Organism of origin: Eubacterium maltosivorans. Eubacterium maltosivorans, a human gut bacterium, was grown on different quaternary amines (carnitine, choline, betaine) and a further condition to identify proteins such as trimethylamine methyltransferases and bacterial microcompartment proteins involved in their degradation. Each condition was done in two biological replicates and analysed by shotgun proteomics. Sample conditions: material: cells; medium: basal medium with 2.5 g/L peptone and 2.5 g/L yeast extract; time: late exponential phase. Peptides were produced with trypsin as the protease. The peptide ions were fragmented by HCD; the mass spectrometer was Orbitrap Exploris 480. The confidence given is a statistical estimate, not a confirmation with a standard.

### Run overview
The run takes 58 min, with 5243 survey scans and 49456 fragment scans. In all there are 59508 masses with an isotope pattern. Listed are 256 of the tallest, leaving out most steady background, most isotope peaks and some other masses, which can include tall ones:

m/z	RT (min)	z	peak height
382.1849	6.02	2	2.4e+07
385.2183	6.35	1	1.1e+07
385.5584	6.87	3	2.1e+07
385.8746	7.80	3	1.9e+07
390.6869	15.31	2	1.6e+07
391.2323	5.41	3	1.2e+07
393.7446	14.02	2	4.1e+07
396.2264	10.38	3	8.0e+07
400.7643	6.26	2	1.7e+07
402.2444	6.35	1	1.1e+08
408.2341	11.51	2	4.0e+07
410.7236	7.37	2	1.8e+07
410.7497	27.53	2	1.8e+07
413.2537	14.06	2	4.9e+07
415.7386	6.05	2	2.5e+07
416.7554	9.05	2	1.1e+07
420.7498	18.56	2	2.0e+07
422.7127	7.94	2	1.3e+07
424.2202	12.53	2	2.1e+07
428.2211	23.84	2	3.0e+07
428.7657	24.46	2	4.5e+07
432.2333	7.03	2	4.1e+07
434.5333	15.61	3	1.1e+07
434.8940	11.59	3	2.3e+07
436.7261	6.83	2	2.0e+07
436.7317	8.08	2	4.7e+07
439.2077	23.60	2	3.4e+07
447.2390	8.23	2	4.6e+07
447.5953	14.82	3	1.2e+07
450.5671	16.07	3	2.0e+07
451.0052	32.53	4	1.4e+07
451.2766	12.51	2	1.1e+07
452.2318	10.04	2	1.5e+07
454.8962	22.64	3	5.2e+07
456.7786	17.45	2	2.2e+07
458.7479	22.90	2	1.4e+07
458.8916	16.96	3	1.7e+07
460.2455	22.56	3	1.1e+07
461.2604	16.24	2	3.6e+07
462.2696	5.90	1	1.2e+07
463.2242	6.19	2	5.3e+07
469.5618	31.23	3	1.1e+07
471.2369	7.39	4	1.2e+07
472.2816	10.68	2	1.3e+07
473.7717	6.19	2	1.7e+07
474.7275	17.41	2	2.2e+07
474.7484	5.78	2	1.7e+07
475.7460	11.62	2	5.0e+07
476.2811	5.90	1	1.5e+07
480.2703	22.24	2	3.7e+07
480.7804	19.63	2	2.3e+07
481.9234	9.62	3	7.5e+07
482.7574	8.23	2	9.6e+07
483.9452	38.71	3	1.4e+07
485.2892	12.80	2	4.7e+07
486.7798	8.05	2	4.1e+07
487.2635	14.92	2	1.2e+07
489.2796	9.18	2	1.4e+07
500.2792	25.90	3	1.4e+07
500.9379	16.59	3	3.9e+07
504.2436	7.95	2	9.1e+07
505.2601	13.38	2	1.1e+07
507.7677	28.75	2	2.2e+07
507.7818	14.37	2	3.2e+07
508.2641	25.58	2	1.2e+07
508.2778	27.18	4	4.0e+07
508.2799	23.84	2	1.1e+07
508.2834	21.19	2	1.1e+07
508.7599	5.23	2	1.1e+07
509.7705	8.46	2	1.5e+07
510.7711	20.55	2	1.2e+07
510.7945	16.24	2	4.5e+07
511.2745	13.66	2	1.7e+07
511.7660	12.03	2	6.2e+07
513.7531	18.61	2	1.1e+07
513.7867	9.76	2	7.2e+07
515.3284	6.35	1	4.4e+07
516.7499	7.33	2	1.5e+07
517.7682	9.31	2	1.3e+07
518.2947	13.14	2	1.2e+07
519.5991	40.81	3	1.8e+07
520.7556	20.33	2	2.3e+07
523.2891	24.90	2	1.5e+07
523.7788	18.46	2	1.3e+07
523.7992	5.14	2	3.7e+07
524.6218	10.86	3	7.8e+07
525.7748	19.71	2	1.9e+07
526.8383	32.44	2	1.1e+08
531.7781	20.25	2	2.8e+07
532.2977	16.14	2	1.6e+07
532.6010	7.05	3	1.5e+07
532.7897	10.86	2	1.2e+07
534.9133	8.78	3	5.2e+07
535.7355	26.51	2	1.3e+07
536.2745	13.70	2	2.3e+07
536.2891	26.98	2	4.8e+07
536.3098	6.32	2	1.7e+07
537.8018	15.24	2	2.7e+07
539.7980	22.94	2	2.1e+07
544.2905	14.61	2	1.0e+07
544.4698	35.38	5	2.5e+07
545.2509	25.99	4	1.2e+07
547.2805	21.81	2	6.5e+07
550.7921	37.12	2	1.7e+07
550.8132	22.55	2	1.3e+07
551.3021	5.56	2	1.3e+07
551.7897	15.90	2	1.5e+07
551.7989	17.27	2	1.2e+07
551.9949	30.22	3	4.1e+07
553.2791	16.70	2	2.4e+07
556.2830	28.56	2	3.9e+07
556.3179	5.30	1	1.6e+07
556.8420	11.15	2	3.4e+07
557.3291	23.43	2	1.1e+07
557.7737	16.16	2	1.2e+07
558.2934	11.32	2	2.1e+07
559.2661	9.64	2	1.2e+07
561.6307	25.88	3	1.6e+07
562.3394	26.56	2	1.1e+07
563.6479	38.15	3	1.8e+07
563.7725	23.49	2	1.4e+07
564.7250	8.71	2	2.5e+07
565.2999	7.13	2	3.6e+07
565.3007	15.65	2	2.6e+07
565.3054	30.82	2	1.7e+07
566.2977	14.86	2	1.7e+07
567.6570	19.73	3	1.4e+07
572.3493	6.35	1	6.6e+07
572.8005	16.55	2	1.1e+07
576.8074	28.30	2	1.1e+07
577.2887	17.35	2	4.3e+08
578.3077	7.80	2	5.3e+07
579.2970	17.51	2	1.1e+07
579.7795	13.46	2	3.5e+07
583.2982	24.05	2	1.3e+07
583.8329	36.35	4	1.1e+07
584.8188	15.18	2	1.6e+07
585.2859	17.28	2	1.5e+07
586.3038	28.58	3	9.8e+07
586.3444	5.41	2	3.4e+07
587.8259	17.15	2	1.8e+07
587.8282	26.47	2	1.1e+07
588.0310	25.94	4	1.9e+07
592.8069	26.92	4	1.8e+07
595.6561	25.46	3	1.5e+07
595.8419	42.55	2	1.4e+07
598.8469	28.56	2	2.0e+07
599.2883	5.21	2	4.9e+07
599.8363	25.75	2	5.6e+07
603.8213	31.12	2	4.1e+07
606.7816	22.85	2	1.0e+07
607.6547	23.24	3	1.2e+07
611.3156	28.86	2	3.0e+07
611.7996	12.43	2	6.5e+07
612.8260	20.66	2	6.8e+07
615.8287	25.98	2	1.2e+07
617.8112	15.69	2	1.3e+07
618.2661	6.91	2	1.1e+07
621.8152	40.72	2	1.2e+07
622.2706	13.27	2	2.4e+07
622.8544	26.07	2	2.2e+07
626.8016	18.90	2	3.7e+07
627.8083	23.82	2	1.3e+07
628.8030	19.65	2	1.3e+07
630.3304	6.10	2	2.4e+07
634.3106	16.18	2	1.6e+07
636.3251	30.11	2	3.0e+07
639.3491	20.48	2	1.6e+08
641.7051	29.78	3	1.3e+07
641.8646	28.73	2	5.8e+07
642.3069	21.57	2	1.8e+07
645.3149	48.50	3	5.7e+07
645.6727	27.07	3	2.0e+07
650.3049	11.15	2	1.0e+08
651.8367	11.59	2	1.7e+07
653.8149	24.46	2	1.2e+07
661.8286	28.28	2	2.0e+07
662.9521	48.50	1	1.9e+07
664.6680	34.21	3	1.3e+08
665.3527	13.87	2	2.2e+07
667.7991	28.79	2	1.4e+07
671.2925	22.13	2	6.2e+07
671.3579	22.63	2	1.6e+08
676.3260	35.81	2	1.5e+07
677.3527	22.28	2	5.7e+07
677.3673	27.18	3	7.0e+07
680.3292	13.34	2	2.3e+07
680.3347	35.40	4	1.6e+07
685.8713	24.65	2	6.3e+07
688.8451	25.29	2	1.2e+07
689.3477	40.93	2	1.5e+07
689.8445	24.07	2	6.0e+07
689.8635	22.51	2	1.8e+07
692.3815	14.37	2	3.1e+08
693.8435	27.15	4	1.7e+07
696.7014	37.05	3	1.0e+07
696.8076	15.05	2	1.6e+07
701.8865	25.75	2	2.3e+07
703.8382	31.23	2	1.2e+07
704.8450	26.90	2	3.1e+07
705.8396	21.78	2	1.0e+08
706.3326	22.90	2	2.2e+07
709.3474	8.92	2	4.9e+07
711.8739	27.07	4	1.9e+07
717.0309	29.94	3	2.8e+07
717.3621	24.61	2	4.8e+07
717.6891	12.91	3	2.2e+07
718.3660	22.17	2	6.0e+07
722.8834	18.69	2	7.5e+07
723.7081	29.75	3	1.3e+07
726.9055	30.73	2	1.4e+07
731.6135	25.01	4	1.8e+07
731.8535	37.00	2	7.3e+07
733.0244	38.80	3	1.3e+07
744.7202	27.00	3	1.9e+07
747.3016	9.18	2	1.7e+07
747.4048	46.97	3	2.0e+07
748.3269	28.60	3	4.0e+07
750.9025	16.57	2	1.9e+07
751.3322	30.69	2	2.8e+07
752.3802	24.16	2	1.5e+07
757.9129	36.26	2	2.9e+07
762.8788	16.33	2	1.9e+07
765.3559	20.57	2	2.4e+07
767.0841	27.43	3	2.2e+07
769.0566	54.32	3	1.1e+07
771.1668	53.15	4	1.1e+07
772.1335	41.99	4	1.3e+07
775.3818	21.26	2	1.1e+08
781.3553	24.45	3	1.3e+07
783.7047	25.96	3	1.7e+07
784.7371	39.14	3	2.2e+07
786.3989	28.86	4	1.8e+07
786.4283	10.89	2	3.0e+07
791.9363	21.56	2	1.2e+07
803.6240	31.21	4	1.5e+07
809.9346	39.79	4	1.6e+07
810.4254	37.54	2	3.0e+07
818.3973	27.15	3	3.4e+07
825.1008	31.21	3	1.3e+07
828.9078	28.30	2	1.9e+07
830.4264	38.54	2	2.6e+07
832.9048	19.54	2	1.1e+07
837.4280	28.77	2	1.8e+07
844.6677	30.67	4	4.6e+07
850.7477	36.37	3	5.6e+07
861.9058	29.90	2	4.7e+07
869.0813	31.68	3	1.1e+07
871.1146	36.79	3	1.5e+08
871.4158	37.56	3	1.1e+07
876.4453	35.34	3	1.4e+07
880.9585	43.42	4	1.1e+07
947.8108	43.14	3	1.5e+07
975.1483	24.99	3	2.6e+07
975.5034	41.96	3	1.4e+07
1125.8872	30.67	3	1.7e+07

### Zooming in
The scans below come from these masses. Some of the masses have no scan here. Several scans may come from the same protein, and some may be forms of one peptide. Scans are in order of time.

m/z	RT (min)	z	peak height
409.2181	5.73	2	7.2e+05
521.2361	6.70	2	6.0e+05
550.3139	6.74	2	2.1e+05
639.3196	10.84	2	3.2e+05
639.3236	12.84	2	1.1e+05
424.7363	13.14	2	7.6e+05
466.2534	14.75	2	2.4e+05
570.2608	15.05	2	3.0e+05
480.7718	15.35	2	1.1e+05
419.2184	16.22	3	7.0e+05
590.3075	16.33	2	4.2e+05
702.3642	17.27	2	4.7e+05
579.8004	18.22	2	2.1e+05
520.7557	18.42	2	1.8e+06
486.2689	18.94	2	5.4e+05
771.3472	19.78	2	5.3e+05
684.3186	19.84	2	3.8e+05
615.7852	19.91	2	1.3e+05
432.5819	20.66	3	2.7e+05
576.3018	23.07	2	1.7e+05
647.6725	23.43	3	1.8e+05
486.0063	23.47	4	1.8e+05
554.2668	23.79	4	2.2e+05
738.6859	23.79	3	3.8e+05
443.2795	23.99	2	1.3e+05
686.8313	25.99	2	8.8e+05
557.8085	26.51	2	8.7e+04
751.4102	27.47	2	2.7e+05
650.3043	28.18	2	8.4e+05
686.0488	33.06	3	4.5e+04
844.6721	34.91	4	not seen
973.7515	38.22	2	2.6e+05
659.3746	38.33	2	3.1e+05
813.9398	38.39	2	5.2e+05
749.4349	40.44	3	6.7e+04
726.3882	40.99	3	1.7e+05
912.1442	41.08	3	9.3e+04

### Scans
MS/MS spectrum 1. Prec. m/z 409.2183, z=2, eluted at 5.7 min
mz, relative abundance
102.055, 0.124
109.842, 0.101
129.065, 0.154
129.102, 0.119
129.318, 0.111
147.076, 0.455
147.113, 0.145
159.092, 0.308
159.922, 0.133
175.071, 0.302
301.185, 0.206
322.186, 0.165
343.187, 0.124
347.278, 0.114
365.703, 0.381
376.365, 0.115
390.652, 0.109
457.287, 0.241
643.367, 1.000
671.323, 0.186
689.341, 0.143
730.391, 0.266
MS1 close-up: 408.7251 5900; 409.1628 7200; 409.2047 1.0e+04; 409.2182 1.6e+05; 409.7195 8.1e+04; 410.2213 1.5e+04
Annotated peaks:
- y1 +K, 147.113
- y3 +PG, 301.185
- y4 +R, 457.287
- y5 +W, 643.367
- y5²⁺, 322.186
- y6 +S, 730.391
- y6²⁺, 365.703
- b2 +SS, 175.071
- b6, 671.323
- y1-H2O, 129.102
- a2, 147.076
- internal WR, 343.187
- imm(W), 159.092
Sequence: SSWRPGK, 0.90
From: Glutamine--tRNA ligase (CPZ25_004265, A0A4P9C544)

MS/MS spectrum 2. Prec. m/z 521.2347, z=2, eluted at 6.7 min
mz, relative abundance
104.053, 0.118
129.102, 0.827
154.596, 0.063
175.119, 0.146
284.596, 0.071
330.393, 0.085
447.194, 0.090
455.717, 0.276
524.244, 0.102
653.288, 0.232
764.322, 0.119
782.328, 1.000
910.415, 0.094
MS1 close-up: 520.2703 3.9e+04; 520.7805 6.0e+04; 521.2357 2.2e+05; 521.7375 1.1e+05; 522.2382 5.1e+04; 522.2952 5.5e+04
Annotated peaks:
- y1 +R, 175.119
- y4 +SFD, 524.244
- y5 +E, 653.288
- y6 +E, 782.328
- y7 +K, 910.415
- y7²⁺, 455.717
- y6-H2O, 764.322
- imm(M), 104.053
Sequence: MKEESFDR, 0.99
From: 3-oxoacyl-[acyl-carrier-protein] reductase (fabG, A0A4P9C3S2)

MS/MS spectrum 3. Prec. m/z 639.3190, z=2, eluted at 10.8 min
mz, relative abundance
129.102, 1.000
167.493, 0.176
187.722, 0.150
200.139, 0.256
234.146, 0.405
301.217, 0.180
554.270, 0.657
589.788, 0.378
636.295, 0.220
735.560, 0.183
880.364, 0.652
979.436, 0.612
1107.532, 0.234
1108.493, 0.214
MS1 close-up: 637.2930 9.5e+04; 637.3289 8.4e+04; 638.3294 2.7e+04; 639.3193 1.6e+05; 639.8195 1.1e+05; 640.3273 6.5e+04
Annotated peaks:
- y2 +SK, 234.146
- y5 +WTD, 636.295
- y7 +DE, 880.364
- y8 +V, 979.436
- y9 +K, 1107.532
- y9²⁺, 554.270
- y10²⁺ +A, 589.788
- y1-H2O, 129.102
- internal AK, 200.139
Sequence: VAKVDEWTDSK, 0.99
From: Acyl-ACP thioesterase (CPZ25_015925, A0A4P9CAX0)

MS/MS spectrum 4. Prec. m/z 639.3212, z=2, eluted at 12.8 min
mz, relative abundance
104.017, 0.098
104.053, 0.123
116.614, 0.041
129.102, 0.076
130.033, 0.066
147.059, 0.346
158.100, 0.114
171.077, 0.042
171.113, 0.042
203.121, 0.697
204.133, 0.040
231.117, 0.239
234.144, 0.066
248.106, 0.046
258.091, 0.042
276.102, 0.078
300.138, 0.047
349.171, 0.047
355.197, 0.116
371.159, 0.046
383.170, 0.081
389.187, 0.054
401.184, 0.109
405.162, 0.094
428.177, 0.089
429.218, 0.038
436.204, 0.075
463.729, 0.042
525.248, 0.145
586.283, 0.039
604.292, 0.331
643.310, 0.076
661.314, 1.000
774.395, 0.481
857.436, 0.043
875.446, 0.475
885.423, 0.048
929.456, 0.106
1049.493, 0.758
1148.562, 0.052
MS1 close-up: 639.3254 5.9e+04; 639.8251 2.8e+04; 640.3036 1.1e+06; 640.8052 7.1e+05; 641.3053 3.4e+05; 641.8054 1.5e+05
Annotated peaks:
- y2 +SK, 234.144
- y3 +D, 349.171
- y6²⁺ +EWT, 383.170
- b2 +VA, 171.113
- b8, 929.456
- y1-H2O, 129.102
Sequence: VAKVDEWTDSK, 0.90
From: Acyl-ACP thioesterase (CPZ25_015925, A0A4P9CAX0)

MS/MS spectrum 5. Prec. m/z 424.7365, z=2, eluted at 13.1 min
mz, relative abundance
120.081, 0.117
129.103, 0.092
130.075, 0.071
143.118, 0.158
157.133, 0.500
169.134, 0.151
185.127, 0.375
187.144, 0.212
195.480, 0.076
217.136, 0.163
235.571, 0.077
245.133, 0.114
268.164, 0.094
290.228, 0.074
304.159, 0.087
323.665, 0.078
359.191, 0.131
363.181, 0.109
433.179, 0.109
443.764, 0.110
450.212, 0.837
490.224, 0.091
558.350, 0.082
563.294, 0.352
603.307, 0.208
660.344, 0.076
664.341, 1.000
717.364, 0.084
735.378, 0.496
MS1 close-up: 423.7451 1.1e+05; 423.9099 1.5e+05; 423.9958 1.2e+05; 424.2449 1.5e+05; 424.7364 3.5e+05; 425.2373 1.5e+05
Annotated peaks:
- y3 +GMR, 363.181
- y4 +S, 450.212
- y5 +I, 563.294
- y6 +T, 664.341
- y7 +A, 735.378
- b2 +LA, 185.127
- y6-H2O²⁺, 323.665
- y7-H2O, 717.364
- y7-H2O²⁺, 359.191
- b3-H2O, 268.164
- a2, 157.133
Sequence: LATISGMR, 0.99
From: Glutamine--tRNA ligase (CPZ25_004265, A0A4P9C544)

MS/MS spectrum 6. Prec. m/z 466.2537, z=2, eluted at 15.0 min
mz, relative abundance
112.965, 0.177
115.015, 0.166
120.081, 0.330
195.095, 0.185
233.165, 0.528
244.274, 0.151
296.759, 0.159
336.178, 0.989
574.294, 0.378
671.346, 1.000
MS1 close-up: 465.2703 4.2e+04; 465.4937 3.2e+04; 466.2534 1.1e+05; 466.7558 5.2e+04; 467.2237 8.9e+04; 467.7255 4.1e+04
Annotated peaks:
- y5, 574.294
- y6 +P, 671.346
- y6²⁺, 336.178
- a2, 233.165
- imm(F), 120.081
Sequence: LFPGNEVR, 0.75
From: Glutamine--tRNA ligase (CPZ25_004265, A0A4P9C544), if the peptide is right

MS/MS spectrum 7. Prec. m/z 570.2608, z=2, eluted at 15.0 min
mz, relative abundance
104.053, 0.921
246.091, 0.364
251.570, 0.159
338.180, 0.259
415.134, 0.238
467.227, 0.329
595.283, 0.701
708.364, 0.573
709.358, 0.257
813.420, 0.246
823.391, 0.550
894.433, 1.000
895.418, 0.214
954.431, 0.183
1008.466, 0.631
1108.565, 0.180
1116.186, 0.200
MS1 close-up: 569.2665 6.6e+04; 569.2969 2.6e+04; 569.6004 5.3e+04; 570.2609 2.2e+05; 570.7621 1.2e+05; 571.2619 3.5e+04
Annotated peaks:
- y2 +YR, 338.180
- y3 +E, 467.227
- y4 +Q, 595.283
- y5 +L, 708.364
- y6 +D, 823.391
- y7 +A, 894.433
- y8 +N, 1008.466
- b2 +MN, 246.091
- b4-NH3, 415.134
- imm(M), 104.053
Sequence: MNADLQEYR, 0.99
From: Transcriptional repressor (CPZ25_006490, A0A4P9C690)

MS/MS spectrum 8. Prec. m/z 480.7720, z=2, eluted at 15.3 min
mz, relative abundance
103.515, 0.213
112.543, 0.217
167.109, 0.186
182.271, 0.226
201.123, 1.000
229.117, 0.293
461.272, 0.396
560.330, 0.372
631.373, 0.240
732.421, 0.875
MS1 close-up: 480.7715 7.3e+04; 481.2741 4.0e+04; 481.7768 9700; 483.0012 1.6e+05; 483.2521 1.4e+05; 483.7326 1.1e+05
Annotated peaks:
- y5, 461.272
- y7 +AV, 631.373
- y8 +T, 732.421
- b2 +DI, 229.117
- a2, 201.123
Sequence: DITAVGISGK, 0.90
From: Acetylglutamate kinase (argB, A0A4P9C716)

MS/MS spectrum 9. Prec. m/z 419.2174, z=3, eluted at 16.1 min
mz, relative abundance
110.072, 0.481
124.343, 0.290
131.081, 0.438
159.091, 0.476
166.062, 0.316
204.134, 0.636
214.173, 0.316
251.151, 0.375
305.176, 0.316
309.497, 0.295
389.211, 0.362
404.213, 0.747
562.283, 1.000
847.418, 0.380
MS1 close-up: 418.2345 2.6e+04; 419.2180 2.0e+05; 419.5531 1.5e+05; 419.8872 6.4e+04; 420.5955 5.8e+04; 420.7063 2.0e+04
Annotated peaks:
- y2 +GK, 204.134
- y4 +AE, 404.213
- y6 +SA, 562.283
- y8 +WV, 847.418
- a2, 131.081
- internal IH, 251.151
- imm(H), 110.072
- imm(W), 159.091
Sequence: GTIHWVSAAEGK, 0.80
From: Glutamine--tRNA ligase (CPZ25_004265, A0A4P9C544), if the peptide is right

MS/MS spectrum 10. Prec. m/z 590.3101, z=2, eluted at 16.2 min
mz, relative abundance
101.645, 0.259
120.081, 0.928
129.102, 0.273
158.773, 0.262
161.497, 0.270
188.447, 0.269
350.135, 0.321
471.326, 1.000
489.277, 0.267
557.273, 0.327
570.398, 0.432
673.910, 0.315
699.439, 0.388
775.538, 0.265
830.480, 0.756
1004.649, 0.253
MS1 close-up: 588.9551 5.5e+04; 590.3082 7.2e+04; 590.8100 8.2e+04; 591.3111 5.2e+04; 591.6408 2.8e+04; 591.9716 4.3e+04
Annotated peaks:
- y4, 471.326
- y5 +V, 570.398
- y6 +E, 699.439
- y7 +M, 830.480
- y8²⁺ +F, 489.277
- b3 +SDF, 350.135
- y1-H2O, 129.102
- imm(F), 120.081
Sequence: SDFMEVPVKK, 0.99
From: Glutamine--tRNA ligase (CPZ25_004265, A0A4P9C544)

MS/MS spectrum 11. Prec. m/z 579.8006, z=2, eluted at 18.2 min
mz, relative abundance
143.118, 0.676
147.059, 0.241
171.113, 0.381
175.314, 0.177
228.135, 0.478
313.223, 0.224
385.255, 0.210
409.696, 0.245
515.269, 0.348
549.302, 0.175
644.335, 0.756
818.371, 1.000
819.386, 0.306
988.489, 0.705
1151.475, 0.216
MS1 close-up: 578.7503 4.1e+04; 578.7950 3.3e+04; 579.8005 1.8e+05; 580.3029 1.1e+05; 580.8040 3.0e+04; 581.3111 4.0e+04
Annotated peaks:
- y3 +IPR, 385.255
- y6 +GSD, 644.335
- y7 +C(pam), 818.371
- y7²⁺, 409.696
- y9 +GL, 988.489
- b2 +AV, 171.113
- b3 +G, 228.135
- b5 +LC(pam), 515.269
- a2, 143.118
Sequence: AVGLC(pam)GSDIPR, 0.90
From: Galactitol-1-phosphate 5-dehydrogenase (CPZ25_013455, A0A4P9CBR2)

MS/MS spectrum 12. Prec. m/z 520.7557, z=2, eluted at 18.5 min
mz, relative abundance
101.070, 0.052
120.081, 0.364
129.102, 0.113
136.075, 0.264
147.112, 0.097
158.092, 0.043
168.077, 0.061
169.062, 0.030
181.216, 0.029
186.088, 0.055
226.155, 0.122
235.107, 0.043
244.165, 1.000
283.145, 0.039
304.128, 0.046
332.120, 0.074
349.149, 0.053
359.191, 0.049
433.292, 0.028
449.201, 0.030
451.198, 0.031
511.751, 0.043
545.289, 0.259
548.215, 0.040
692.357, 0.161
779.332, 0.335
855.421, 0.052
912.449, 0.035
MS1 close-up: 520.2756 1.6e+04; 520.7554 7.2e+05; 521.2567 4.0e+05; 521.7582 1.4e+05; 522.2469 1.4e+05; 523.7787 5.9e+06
Annotated peaks:
- y1 +K, 147.112
- y2 +P, 244.165
- y3 +D, 359.191
- y5 +SV, 545.289
- y6 +F, 692.357
- y7 +Y, 855.421
- y8 +G, 912.449
- b2 +QG, 186.088
- b3 +Y, 349.149
- y1-H2O, 129.102
- y2-H2O, 226.155
- b2-H2O, 168.077
- b2-NH3, 169.062
- b3-NH3, 332.120
- b7-H2O, 779.332
- a1, 101.070
- a2, 158.092
- p-H2O²⁺, 511.751
- internal FS, 235.107
- internal FSVD, 449.201
- imm(F), 120.081
- imm(Y), 136.075
Sequence: QGYFSVDPK, 0.99
From: Glutamine--tRNA ligase (CPZ25_004265, A0A4P9C544)

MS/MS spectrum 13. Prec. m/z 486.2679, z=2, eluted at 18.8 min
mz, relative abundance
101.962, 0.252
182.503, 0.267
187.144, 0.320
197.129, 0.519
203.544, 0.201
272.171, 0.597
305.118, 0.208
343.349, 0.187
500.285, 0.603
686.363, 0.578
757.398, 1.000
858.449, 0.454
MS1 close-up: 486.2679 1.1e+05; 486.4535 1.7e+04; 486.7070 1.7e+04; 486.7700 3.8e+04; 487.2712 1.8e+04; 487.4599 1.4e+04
Annotated peaks:
- y2 +PR, 272.171
- y4 +VE, 500.285
- y5 +W, 686.363
- y6 +A, 757.398
- y7 +T, 858.449
- b2-H2O, 197.129
- a2, 187.144
Sequence: ITAWVEPR, 0.99
From: Glutamine--tRNA ligase (CPZ25_004265, A0A4P9C544)

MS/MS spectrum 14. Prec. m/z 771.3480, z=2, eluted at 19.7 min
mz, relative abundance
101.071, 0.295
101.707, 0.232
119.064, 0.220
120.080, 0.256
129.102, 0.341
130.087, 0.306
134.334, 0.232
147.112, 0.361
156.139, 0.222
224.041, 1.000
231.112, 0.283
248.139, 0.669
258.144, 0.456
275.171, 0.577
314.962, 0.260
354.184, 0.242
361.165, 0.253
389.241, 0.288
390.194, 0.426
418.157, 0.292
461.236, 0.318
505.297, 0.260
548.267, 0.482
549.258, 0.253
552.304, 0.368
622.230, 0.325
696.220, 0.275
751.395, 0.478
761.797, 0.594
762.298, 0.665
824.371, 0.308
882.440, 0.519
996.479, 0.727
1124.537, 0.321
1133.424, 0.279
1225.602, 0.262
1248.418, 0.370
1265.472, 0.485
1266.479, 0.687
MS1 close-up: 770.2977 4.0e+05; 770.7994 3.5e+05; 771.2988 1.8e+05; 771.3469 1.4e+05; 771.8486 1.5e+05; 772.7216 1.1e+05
Annotated peaks:
- y1 +K, 147.112
- y3 +IE, 389.241
- y4 +Y, 552.304
- y6 +AQ, 751.395
- y7 +M, 882.440
- y8 +N, 996.479
- y9 +Q, 1124.537
- y10 +T, 1225.602
- b4, 418.157
- y1-H2O, 129.102
- y1-NH3, 130.087
- y2-H2O, 258.144
- imm(Q), 101.071
Sequence: SDNTQNMAQYIEK, 0.99
From: Acetylglutamate kinase (argB, A0A4P9C716)

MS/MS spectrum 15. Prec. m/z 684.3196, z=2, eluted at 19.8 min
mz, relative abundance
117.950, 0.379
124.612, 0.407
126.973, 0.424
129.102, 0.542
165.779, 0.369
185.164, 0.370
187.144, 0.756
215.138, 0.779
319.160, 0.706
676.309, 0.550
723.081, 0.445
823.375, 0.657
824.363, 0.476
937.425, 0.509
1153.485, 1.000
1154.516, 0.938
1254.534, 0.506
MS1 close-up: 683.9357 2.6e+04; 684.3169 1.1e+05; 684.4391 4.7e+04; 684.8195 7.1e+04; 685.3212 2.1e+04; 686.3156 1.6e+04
Annotated peaks:
- y3 +DGK, 319.160
- y6 +DEI, 676.309
- y7 +F, 823.375
- y8 +N, 937.425
- y10 +DT, 1153.485
- y11 +T, 1254.534
- b2 +LT, 215.138
- y1-H2O, 129.102
- a2, 187.144
Sequence: LTDTNFDEIDGK, 0.99
From: HD domain-containing protein (CPZ25_014145, A0A4P9CC50)

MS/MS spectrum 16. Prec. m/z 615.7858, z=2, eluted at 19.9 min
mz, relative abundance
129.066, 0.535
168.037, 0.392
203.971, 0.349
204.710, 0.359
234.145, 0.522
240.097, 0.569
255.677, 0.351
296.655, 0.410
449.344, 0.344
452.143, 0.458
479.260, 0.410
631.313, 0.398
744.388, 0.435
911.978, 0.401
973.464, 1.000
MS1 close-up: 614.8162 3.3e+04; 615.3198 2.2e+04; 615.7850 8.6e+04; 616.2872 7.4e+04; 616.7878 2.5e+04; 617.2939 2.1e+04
Annotated peaks:
- y2 +SK, 234.145
- y5 +SYF, 631.313
- y6 +L, 744.388
- y9 +GGD, 973.464
- b2-H2O, 240.097
Sequence: EQGGDLSYFSK, 0.90
From: Foldase (CPZ25_006160, A0A4P9C627)

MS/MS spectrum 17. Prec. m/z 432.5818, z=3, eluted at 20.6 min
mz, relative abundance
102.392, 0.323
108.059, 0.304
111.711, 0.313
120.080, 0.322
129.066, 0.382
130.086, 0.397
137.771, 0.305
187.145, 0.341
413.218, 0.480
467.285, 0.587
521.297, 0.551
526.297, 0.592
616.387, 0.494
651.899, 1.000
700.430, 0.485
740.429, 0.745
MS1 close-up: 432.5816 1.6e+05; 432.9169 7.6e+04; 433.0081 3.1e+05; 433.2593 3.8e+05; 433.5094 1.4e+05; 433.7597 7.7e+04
Annotated peaks:
- y3 +HEK, 413.218
- y4 +L, 526.297
- y6 +TI, 740.429
- y1-NH3, 130.086
Sequence: TNQIVTILHEK, 0.90
From: RNA-binding protein (CPZ25_010390, A0A4P9CD13)

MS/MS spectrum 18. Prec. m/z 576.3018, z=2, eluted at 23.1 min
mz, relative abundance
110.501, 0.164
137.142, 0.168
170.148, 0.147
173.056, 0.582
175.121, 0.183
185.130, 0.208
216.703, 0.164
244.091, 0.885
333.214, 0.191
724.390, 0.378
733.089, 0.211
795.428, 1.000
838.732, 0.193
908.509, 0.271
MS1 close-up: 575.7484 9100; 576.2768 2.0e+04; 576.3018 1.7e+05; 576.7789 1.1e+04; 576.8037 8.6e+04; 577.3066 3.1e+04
Annotated peaks:
- y3 +SVK, 333.214
- y6 +EYV, 724.390
- y7 +A, 795.428
- y8 +L, 908.509
- b2 +DG, 173.056
- b3 +A, 244.091
- internal AL, 185.130
Sequence: DGALAEYVSVK, 0.99
From: Galactitol-1-phosphate 5-dehydrogenase (CPZ25_013455, A0A4P9CBR2)

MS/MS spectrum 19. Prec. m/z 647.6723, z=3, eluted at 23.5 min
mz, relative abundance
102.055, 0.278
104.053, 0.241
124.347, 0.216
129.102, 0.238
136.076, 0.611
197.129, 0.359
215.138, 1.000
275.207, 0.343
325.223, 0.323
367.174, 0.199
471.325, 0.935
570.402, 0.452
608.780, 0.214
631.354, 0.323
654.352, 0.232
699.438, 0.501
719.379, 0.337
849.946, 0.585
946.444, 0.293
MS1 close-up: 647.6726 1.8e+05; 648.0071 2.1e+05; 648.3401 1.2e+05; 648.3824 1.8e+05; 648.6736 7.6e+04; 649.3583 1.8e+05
Against scan 10, the neutral mass is about 761.39 Da heavier. The peaks in common include that scan's y4, y5 and y6.
Annotated peaks:
- y2 +KK, 275.207
- y4 +PV, 471.325
- y5 +V, 570.402
- y6 +E, 699.438
- y11²⁺, 654.352
- y14²⁺ +YVE, 849.946
- y1-H2O, 129.102
- b8-H2O, 946.444
- a1, 102.055
- a2, 215.138
- internal VP, 197.129
- internal PVK, 325.223
- imm(M), 104.053
- imm(Y), 136.076
Sequence: EIYVEKSDFMEVPVKK, 0.90
From: Glutamine--tRNA ligase (CPZ25_004265, A0A4P9C544)

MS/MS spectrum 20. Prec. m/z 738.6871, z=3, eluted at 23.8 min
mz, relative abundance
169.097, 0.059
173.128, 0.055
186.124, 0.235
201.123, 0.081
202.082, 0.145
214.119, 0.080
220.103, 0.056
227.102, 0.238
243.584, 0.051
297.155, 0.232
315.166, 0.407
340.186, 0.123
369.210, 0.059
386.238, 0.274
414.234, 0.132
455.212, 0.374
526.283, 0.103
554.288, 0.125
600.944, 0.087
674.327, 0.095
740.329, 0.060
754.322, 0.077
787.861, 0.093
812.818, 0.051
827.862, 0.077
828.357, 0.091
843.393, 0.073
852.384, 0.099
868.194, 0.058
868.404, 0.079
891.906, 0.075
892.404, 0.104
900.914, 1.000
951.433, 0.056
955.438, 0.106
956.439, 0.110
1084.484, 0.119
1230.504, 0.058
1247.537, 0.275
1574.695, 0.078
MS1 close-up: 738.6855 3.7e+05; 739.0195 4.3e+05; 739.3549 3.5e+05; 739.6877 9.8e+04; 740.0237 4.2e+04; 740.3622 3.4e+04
Annotated peaks:
- y5, 674.327
- y7 +GH, 868.404
- y8 +S, 955.438
- y9 +E, 1084.484
- y10 +Y, 1247.537
- y13²⁺ +LDV, 787.861
- y14²⁺ +E, 852.384
- y15²⁺ +P, 900.914
- b2 +LS, 201.123
- b3 +N, 315.166
- b4 +V, 414.234
- b16²⁺, 892.404
- y10-NH3, 1230.504
- y14-H2O²⁺, 843.393
- y15-H2O²⁺, 891.906
- b3-H2O, 297.155
- a2, 173.128
- a4, 386.238
- internal NV-CO, 186.124
- internal SN, 202.082
- internal NV, 214.119
- internal PE, 227.102
- internal PEL, 340.186
- internal PELD, 455.212
- y8+i, 956.439
Sequence: LSNVPELDVYESGHENHFK, 0.99
From: Acyl-ACP thioesterase (CPZ25_015925, A0A4P9CAX0)

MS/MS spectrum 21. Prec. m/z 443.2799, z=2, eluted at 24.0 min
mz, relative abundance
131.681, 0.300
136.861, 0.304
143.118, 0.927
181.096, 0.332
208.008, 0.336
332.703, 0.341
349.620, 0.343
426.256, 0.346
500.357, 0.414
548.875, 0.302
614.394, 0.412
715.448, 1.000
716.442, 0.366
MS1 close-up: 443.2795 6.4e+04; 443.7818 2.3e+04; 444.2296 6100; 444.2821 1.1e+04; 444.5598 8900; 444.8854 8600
Annotated peaks:
- y4, 500.357
- y5 +N, 614.394
- y6 +T, 715.448
- a2, 143.118
Sequence: GLTNVLLR, 0.90
From: non-specific protein-tyrosine kinase (CPZ25_007810, A0A4V1GLW8)

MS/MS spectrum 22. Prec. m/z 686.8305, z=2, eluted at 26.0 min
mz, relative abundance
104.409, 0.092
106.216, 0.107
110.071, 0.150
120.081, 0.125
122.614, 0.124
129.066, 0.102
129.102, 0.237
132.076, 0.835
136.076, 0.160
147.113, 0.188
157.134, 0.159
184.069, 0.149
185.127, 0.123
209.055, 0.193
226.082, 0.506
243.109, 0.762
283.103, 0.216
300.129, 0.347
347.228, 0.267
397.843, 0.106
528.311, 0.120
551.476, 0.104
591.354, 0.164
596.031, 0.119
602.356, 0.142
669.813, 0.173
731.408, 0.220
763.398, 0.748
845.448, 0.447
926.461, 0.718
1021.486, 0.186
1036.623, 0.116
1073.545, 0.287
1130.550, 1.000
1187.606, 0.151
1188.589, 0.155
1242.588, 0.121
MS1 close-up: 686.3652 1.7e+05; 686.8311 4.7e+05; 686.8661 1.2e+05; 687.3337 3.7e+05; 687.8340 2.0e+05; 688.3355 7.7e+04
Annotated peaks:
- y1 +K, 147.113
- y3 +TV, 347.228
- y5 +MI, 591.354
- y7 +GD, 763.398
- y8 +Y, 926.461
- y9 +F, 1073.545
- y10 +G, 1130.550
- b2 +NQ, 243.109
- b3 +G, 300.129
- y1-H2O, 129.102
- b2-NH3, 226.082
- b3-NH3, 283.103
- imm(F), 120.081
- imm(Y), 136.076
Sequence: NQGFYGDMITVK, 0.99
From: Acyl-ACP thioesterase (CPZ25_015925, A0A4P9CAX0)

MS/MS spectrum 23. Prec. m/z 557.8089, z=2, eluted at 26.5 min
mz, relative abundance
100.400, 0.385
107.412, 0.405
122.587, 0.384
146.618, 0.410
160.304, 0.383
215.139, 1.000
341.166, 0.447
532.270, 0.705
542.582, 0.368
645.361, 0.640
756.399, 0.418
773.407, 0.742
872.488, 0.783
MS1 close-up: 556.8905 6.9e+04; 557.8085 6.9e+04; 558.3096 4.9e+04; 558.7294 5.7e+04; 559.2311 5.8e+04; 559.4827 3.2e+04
Annotated peaks:
- y4, 532.270
- y5 +L, 645.361
- y6 +Q, 773.407
- y7 +V, 872.488
- y6-NH3, 756.399
- a2, 215.139
Sequence: EIVQLLEDR, 0.99
From: Acetylglutamate kinase (argB, A0A4P9C716)

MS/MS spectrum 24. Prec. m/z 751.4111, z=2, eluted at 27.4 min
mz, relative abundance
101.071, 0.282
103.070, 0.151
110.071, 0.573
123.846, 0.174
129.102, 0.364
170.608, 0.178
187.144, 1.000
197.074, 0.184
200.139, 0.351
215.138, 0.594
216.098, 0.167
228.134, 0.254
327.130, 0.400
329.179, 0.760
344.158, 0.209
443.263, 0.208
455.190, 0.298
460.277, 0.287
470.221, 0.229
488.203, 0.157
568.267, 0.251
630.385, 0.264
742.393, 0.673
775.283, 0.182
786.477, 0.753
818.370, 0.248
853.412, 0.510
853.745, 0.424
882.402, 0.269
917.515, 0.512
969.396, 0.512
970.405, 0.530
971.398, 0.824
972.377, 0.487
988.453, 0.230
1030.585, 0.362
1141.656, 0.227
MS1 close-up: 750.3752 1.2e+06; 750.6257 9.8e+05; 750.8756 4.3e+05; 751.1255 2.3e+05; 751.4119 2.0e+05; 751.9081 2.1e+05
Annotated peaks:
- y4, 460.277
- y6 +GI, 630.385
- y8 +GV, 786.477
- y9 +M, 917.515
- b2 +QS, 216.098
- b4 +GA, 344.158
- y1-H2O, 129.102
- b4-NH3, 327.130
- b5-NH3, 455.190
- b6-NH3, 568.267
- a1, 101.071
- p-H2O²⁺, 742.393
Sequence: QSGAQLMGVGIAIEK, 0.90
From: Xanthine phosphoribosyltransferase (xpt, A0A4P9CBF6)

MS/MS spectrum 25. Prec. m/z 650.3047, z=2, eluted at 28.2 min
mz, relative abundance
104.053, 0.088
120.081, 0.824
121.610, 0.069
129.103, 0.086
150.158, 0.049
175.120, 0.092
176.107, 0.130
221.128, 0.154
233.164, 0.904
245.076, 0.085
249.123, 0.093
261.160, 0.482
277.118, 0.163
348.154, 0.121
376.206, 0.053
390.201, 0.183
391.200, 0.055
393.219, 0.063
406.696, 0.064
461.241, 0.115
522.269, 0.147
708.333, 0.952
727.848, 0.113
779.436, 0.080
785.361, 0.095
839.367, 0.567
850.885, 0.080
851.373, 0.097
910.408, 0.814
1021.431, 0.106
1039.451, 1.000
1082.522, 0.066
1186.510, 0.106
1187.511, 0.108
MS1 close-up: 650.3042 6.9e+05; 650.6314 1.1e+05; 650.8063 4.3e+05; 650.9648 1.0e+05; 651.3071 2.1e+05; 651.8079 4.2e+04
Annotated peaks:
- y1 +R, 175.120
- y3 +FA, 393.219
- y4 +E, 522.269
- y6 +GE, 708.333
- y7 +M, 839.367
- y8 +A, 910.408
- y9 +E, 1039.451
- y10 +F, 1186.510
- b2 +LF, 261.160
- b3 +E, 390.201
- b4 +A, 461.241
- y9-H2O, 1021.431
- a2, 233.164
- internal FE-CO, 249.123
- internal FE, 277.118
- internal FEA, 348.154
- imm(M), 104.053
- imm(F), 120.081
- y10+i, 1187.511
Sequence: LFEAMGEEFAR, 0.99
From: Xanthine phosphoribosyltransferase (xpt, A0A4P9CBF6)

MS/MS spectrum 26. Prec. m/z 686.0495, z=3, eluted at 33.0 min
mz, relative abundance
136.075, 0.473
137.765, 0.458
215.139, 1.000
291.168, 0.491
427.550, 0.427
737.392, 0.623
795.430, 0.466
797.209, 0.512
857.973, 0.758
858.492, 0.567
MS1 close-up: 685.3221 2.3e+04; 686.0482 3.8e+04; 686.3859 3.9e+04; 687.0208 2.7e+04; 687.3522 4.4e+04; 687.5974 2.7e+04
Annotated peaks:
- y3 +SGK, 291.168
- y14²⁺, 737.392
- y16²⁺ +QL, 857.973
- a2, 215.139
Sequence: EIVQLLEDRDITAVGISGK, 0.60
From: Acetylglutamate kinase (argB, A0A4P9C716), if the peptide is right

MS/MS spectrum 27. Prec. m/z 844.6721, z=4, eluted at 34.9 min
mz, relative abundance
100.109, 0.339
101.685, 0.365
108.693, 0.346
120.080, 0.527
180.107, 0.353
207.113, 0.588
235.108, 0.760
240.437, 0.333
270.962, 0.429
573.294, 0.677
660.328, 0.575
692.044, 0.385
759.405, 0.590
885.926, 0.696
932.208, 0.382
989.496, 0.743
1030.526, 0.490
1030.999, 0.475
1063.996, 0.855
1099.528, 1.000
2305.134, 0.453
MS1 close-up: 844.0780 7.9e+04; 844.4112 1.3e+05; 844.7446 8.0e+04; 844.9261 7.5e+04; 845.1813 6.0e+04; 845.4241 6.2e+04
Annotated peaks:
- y5, 573.294
- y6 +S, 660.328
- y7 +V, 759.405
- y9 +TE, 989.496
- b18²⁺, 1030.526
- imm(F), 120.080
Sequence: FAFIPYLGKNDHSAQLEQVEVTEVSPVSDR, 0.60
From: Type I-B CRISPR-associated protein Cas5 (cas5b, A0A4P9CC19), if the peptide is right

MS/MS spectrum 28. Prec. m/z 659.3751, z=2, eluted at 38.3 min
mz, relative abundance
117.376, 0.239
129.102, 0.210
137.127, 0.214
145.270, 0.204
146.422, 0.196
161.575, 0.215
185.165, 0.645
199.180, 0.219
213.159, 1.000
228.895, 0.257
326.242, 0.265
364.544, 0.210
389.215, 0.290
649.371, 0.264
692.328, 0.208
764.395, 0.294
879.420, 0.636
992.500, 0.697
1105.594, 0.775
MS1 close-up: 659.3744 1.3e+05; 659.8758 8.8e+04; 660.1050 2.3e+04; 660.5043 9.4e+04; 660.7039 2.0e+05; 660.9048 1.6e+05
Annotated peaks:
- y4, 389.215
- y6 +FL, 649.371
- y7 +D, 764.395
- y8 +D, 879.420
- y9 +I, 992.500
- y10 +I, 1105.594
- b2 +VL, 213.159
- b3 +I, 326.242
- y1-H2O, 129.102
- a2, 185.165
Sequence: VLIIDDFLANGK, 0.99
From: Xanthine phosphoribosyltransferase (xpt, A0A4P9CBF6)

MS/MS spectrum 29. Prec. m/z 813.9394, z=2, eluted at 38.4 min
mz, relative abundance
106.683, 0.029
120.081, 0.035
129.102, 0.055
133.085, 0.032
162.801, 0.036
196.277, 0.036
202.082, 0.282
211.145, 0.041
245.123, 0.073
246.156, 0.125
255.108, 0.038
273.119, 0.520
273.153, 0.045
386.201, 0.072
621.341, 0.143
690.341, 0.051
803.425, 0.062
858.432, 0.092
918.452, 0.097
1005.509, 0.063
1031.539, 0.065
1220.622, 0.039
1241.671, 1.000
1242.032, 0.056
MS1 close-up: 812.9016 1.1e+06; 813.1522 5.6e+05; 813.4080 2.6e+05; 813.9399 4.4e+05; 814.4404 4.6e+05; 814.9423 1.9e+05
Annotated peaks:
- y2 +AR, 246.156
- y6, 690.341
- y7 +L, 803.425
- y8 +D, 918.452
- y9 +L, 1031.539
- y11 +PL, 1241.671
- y11²⁺, 621.341
- b2 +NS, 202.082
- b3 +A, 273.119
- b4 +I, 386.201
- b3-H2O, 255.108
- a3, 245.123
- internal IP, 211.145
Sequence: NSAIPLLDLTEVDAR, 0.99
From: 2,3,4,5-tetrahydropyridine-2,6-dicarboxylate N-acetyltransferase (dapD, A0A4P9CD25)

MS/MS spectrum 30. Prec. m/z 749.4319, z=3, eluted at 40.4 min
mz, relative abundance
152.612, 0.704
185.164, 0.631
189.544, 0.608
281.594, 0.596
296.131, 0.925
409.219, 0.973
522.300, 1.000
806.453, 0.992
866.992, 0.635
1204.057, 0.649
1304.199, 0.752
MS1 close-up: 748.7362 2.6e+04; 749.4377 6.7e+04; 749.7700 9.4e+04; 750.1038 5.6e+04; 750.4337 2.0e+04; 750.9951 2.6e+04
Annotated peaks:
- y14²⁺, 806.453
- b3 +ASH, 296.131
- b4 +I, 409.219
- b5 +L, 522.300
Sequence: ASHILLPSEQQAIDIIKEIK, 0.60
From: Foldase (CPZ25_006160, A0A4P9C627), if the peptide is right

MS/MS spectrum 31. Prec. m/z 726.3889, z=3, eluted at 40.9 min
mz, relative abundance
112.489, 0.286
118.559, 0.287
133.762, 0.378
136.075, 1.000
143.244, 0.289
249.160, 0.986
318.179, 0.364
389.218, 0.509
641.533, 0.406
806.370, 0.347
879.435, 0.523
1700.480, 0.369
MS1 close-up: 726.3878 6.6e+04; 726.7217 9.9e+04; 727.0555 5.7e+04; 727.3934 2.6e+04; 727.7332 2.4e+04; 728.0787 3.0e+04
Annotated peaks:
- y3 +NGK, 318.179
- y4 +A, 389.218
- y8, 879.435
- a2, 249.160
- imm(Y), 136.075
Sequence: YLNPEDKVLIIDDFLANGK, 0.60
From: Xanthine phosphoribosyltransferase (xpt, A0A4P9CBF6), if the peptide is right

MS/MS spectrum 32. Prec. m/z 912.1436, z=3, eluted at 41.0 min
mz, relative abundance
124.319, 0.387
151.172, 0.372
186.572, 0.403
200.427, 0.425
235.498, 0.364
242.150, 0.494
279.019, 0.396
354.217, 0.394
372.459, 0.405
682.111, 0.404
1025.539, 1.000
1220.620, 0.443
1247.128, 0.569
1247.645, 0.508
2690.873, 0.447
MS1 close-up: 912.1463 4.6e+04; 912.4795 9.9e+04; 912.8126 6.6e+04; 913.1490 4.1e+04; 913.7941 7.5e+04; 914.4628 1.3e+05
Annotated peaks:
- y10, 1220.620
- y18²⁺, 1025.539
- y22²⁺, 1247.128
- b2 +IQ, 242.150
Sequence: IQNSIEPGAFSEKIWGLDGIQLYR, 0.60
From: HD domain-containing protein (CPZ25_014145, A0A4P9CC50), if the peptide is right

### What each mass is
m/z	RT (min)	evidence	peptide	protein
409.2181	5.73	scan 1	SSWRPGK	Glutamine--tRNA ligase (A0A4P9C544)
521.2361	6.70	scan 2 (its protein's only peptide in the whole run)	MKEESFDR	fabG (rests on one peptide)
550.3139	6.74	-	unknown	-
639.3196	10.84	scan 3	VAKVDEWTDSK	Acyl-ACP thioesterase (A0A4P9CAX0)
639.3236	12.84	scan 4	VAKVDEWTDSK	Acyl-ACP thioesterase (A0A4P9CAX0)
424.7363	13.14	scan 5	LATISGMR	Glutamine--tRNA ligase (A0A4P9C544)
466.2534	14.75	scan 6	LFPGNEVR (uncertain)	Glutamine--tRNA ligase (A0A4P9C544), if the peptide is right
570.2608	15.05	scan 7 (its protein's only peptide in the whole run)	MNADLQEYR	Transcriptional repressor (A0A4P9C690) (rests on one peptide)
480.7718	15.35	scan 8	DITAVGISGK	argB
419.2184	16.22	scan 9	GTIHWVSAAEGK (uncertain)	Glutamine--tRNA ligase (A0A4P9C544), if the peptide is right
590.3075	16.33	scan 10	SDFMEVPVKK	Glutamine--tRNA ligase (A0A4P9C544)
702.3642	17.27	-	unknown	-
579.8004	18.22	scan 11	AVGLC(pam)GSDIPR	Galactitol-1-phosphate 5-dehydrogenase (A0A4P9CBR2)
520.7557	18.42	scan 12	QGYFSVDPK	Glutamine--tRNA ligase (A0A4P9C544)
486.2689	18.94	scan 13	ITAWVEPR	Glutamine--tRNA ligase (A0A4P9C544)
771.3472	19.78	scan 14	SDNTQNMAQYIEK	argB
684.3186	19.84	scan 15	LTDTNFDEIDGK	HD domain-containing protein (A0A4P9CC50)
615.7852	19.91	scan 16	EQGGDLSYFSK	Foldase (A0A4P9C627)
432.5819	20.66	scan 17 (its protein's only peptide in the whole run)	TNQIVTILHEK	RNA-binding protein (A0A4P9CD13) (rests on one peptide)
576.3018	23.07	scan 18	DGALAEYVSVK	Galactitol-1-phosphate 5-dehydrogenase (A0A4P9CBR2)
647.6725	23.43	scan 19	EIYVEKSDFMEVPVKK	Glutamine--tRNA ligase (A0A4P9C544)
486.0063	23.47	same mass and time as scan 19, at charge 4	EIYVEKSDFMEVPVKK	Glutamine--tRNA ligase (A0A4P9C544)
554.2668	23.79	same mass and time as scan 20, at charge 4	LSNVPELDVYESGHENHFK	Acyl-ACP thioesterase (A0A4P9CAX0)
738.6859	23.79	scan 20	LSNVPELDVYESGHENHFK	Acyl-ACP thioesterase (A0A4P9CAX0)
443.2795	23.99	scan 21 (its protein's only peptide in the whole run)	GLTNVLLR	non-specific protein-tyrosine kinase (A0A4V1GLW8) (rests on one peptide)
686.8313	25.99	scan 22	NQGFYGDMITVK	Acyl-ACP thioesterase (A0A4P9CAX0)
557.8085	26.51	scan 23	EIVQLLEDR	argB
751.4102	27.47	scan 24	QSGAQLMGVGIAIEK	xpt
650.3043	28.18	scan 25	LFEAMGEEFAR	xpt
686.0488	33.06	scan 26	EIVQLLEDRDITAVGISGK (uncertain)	argB, if the peptide is right
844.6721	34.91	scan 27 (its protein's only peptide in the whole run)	FAFIPYLGKNDHSAQLEQVEVTEVSPVSDR (uncertain)	cas5b, if the peptide is right (rests on one peptide)
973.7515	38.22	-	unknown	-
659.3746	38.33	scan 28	VLIIDDFLANGK	xpt
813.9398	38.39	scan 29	NSAIPLLDLTEVDAR	dapD
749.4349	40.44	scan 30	ASHILLPSEQQAIDIIKEIK (uncertain)	Foldase (A0A4P9C627), if the peptide is right
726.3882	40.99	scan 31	YLNPEDKVLIIDDFLANGK (uncertain)	xpt, if the peptide is right
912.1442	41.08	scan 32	IQNSIEPGAFSEKIWGLDGIQLYR (uncertain)	HD domain-containing protein (A0A4P9CC50), if the peptide is right

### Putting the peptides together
- Scans 1, 5, 10, 12, 13 and 19: 6 peptides of Glutamine--tRNA ligase (CPZ25_004265, A0A4P9C544). These scans cover residues 293-300, 388-403, 503-510, 525-533 and 550-556 of its 556 residues. Scans 6 and 9 may belong here too.
- Scans 3, 4, 20 and 22: 3 peptides of Acyl-ACP thioesterase (CPZ25_015925, A0A4P9CAX0). These scans cover residues 123-141, 145-155 and 202-213 of its 246 residues.
- Scans 8, 14 and 23: 3 peptides of Acetylglutamate kinase (argB, A0A4P9C716). These scans cover residues 2-14 and 114-132 of its 298 residues. Scan 26 may belong here too.
- Scans 11 and 18: 2 peptides of Galactitol-1-phosphate 5-dehydrogenase (CPZ25_013455, A0A4P9CBR2). These scans cover residues 33-43 and 113-123 of its 356 residues.
- Scans 24, 25 and 28: 3 peptides of Xanthine phosphoribosyltransferase (xpt, A0A4P9CBF6). These scans cover residues 34-44, 121-132 and 143-157 of its 192 residues. Scan 31 may belong here too.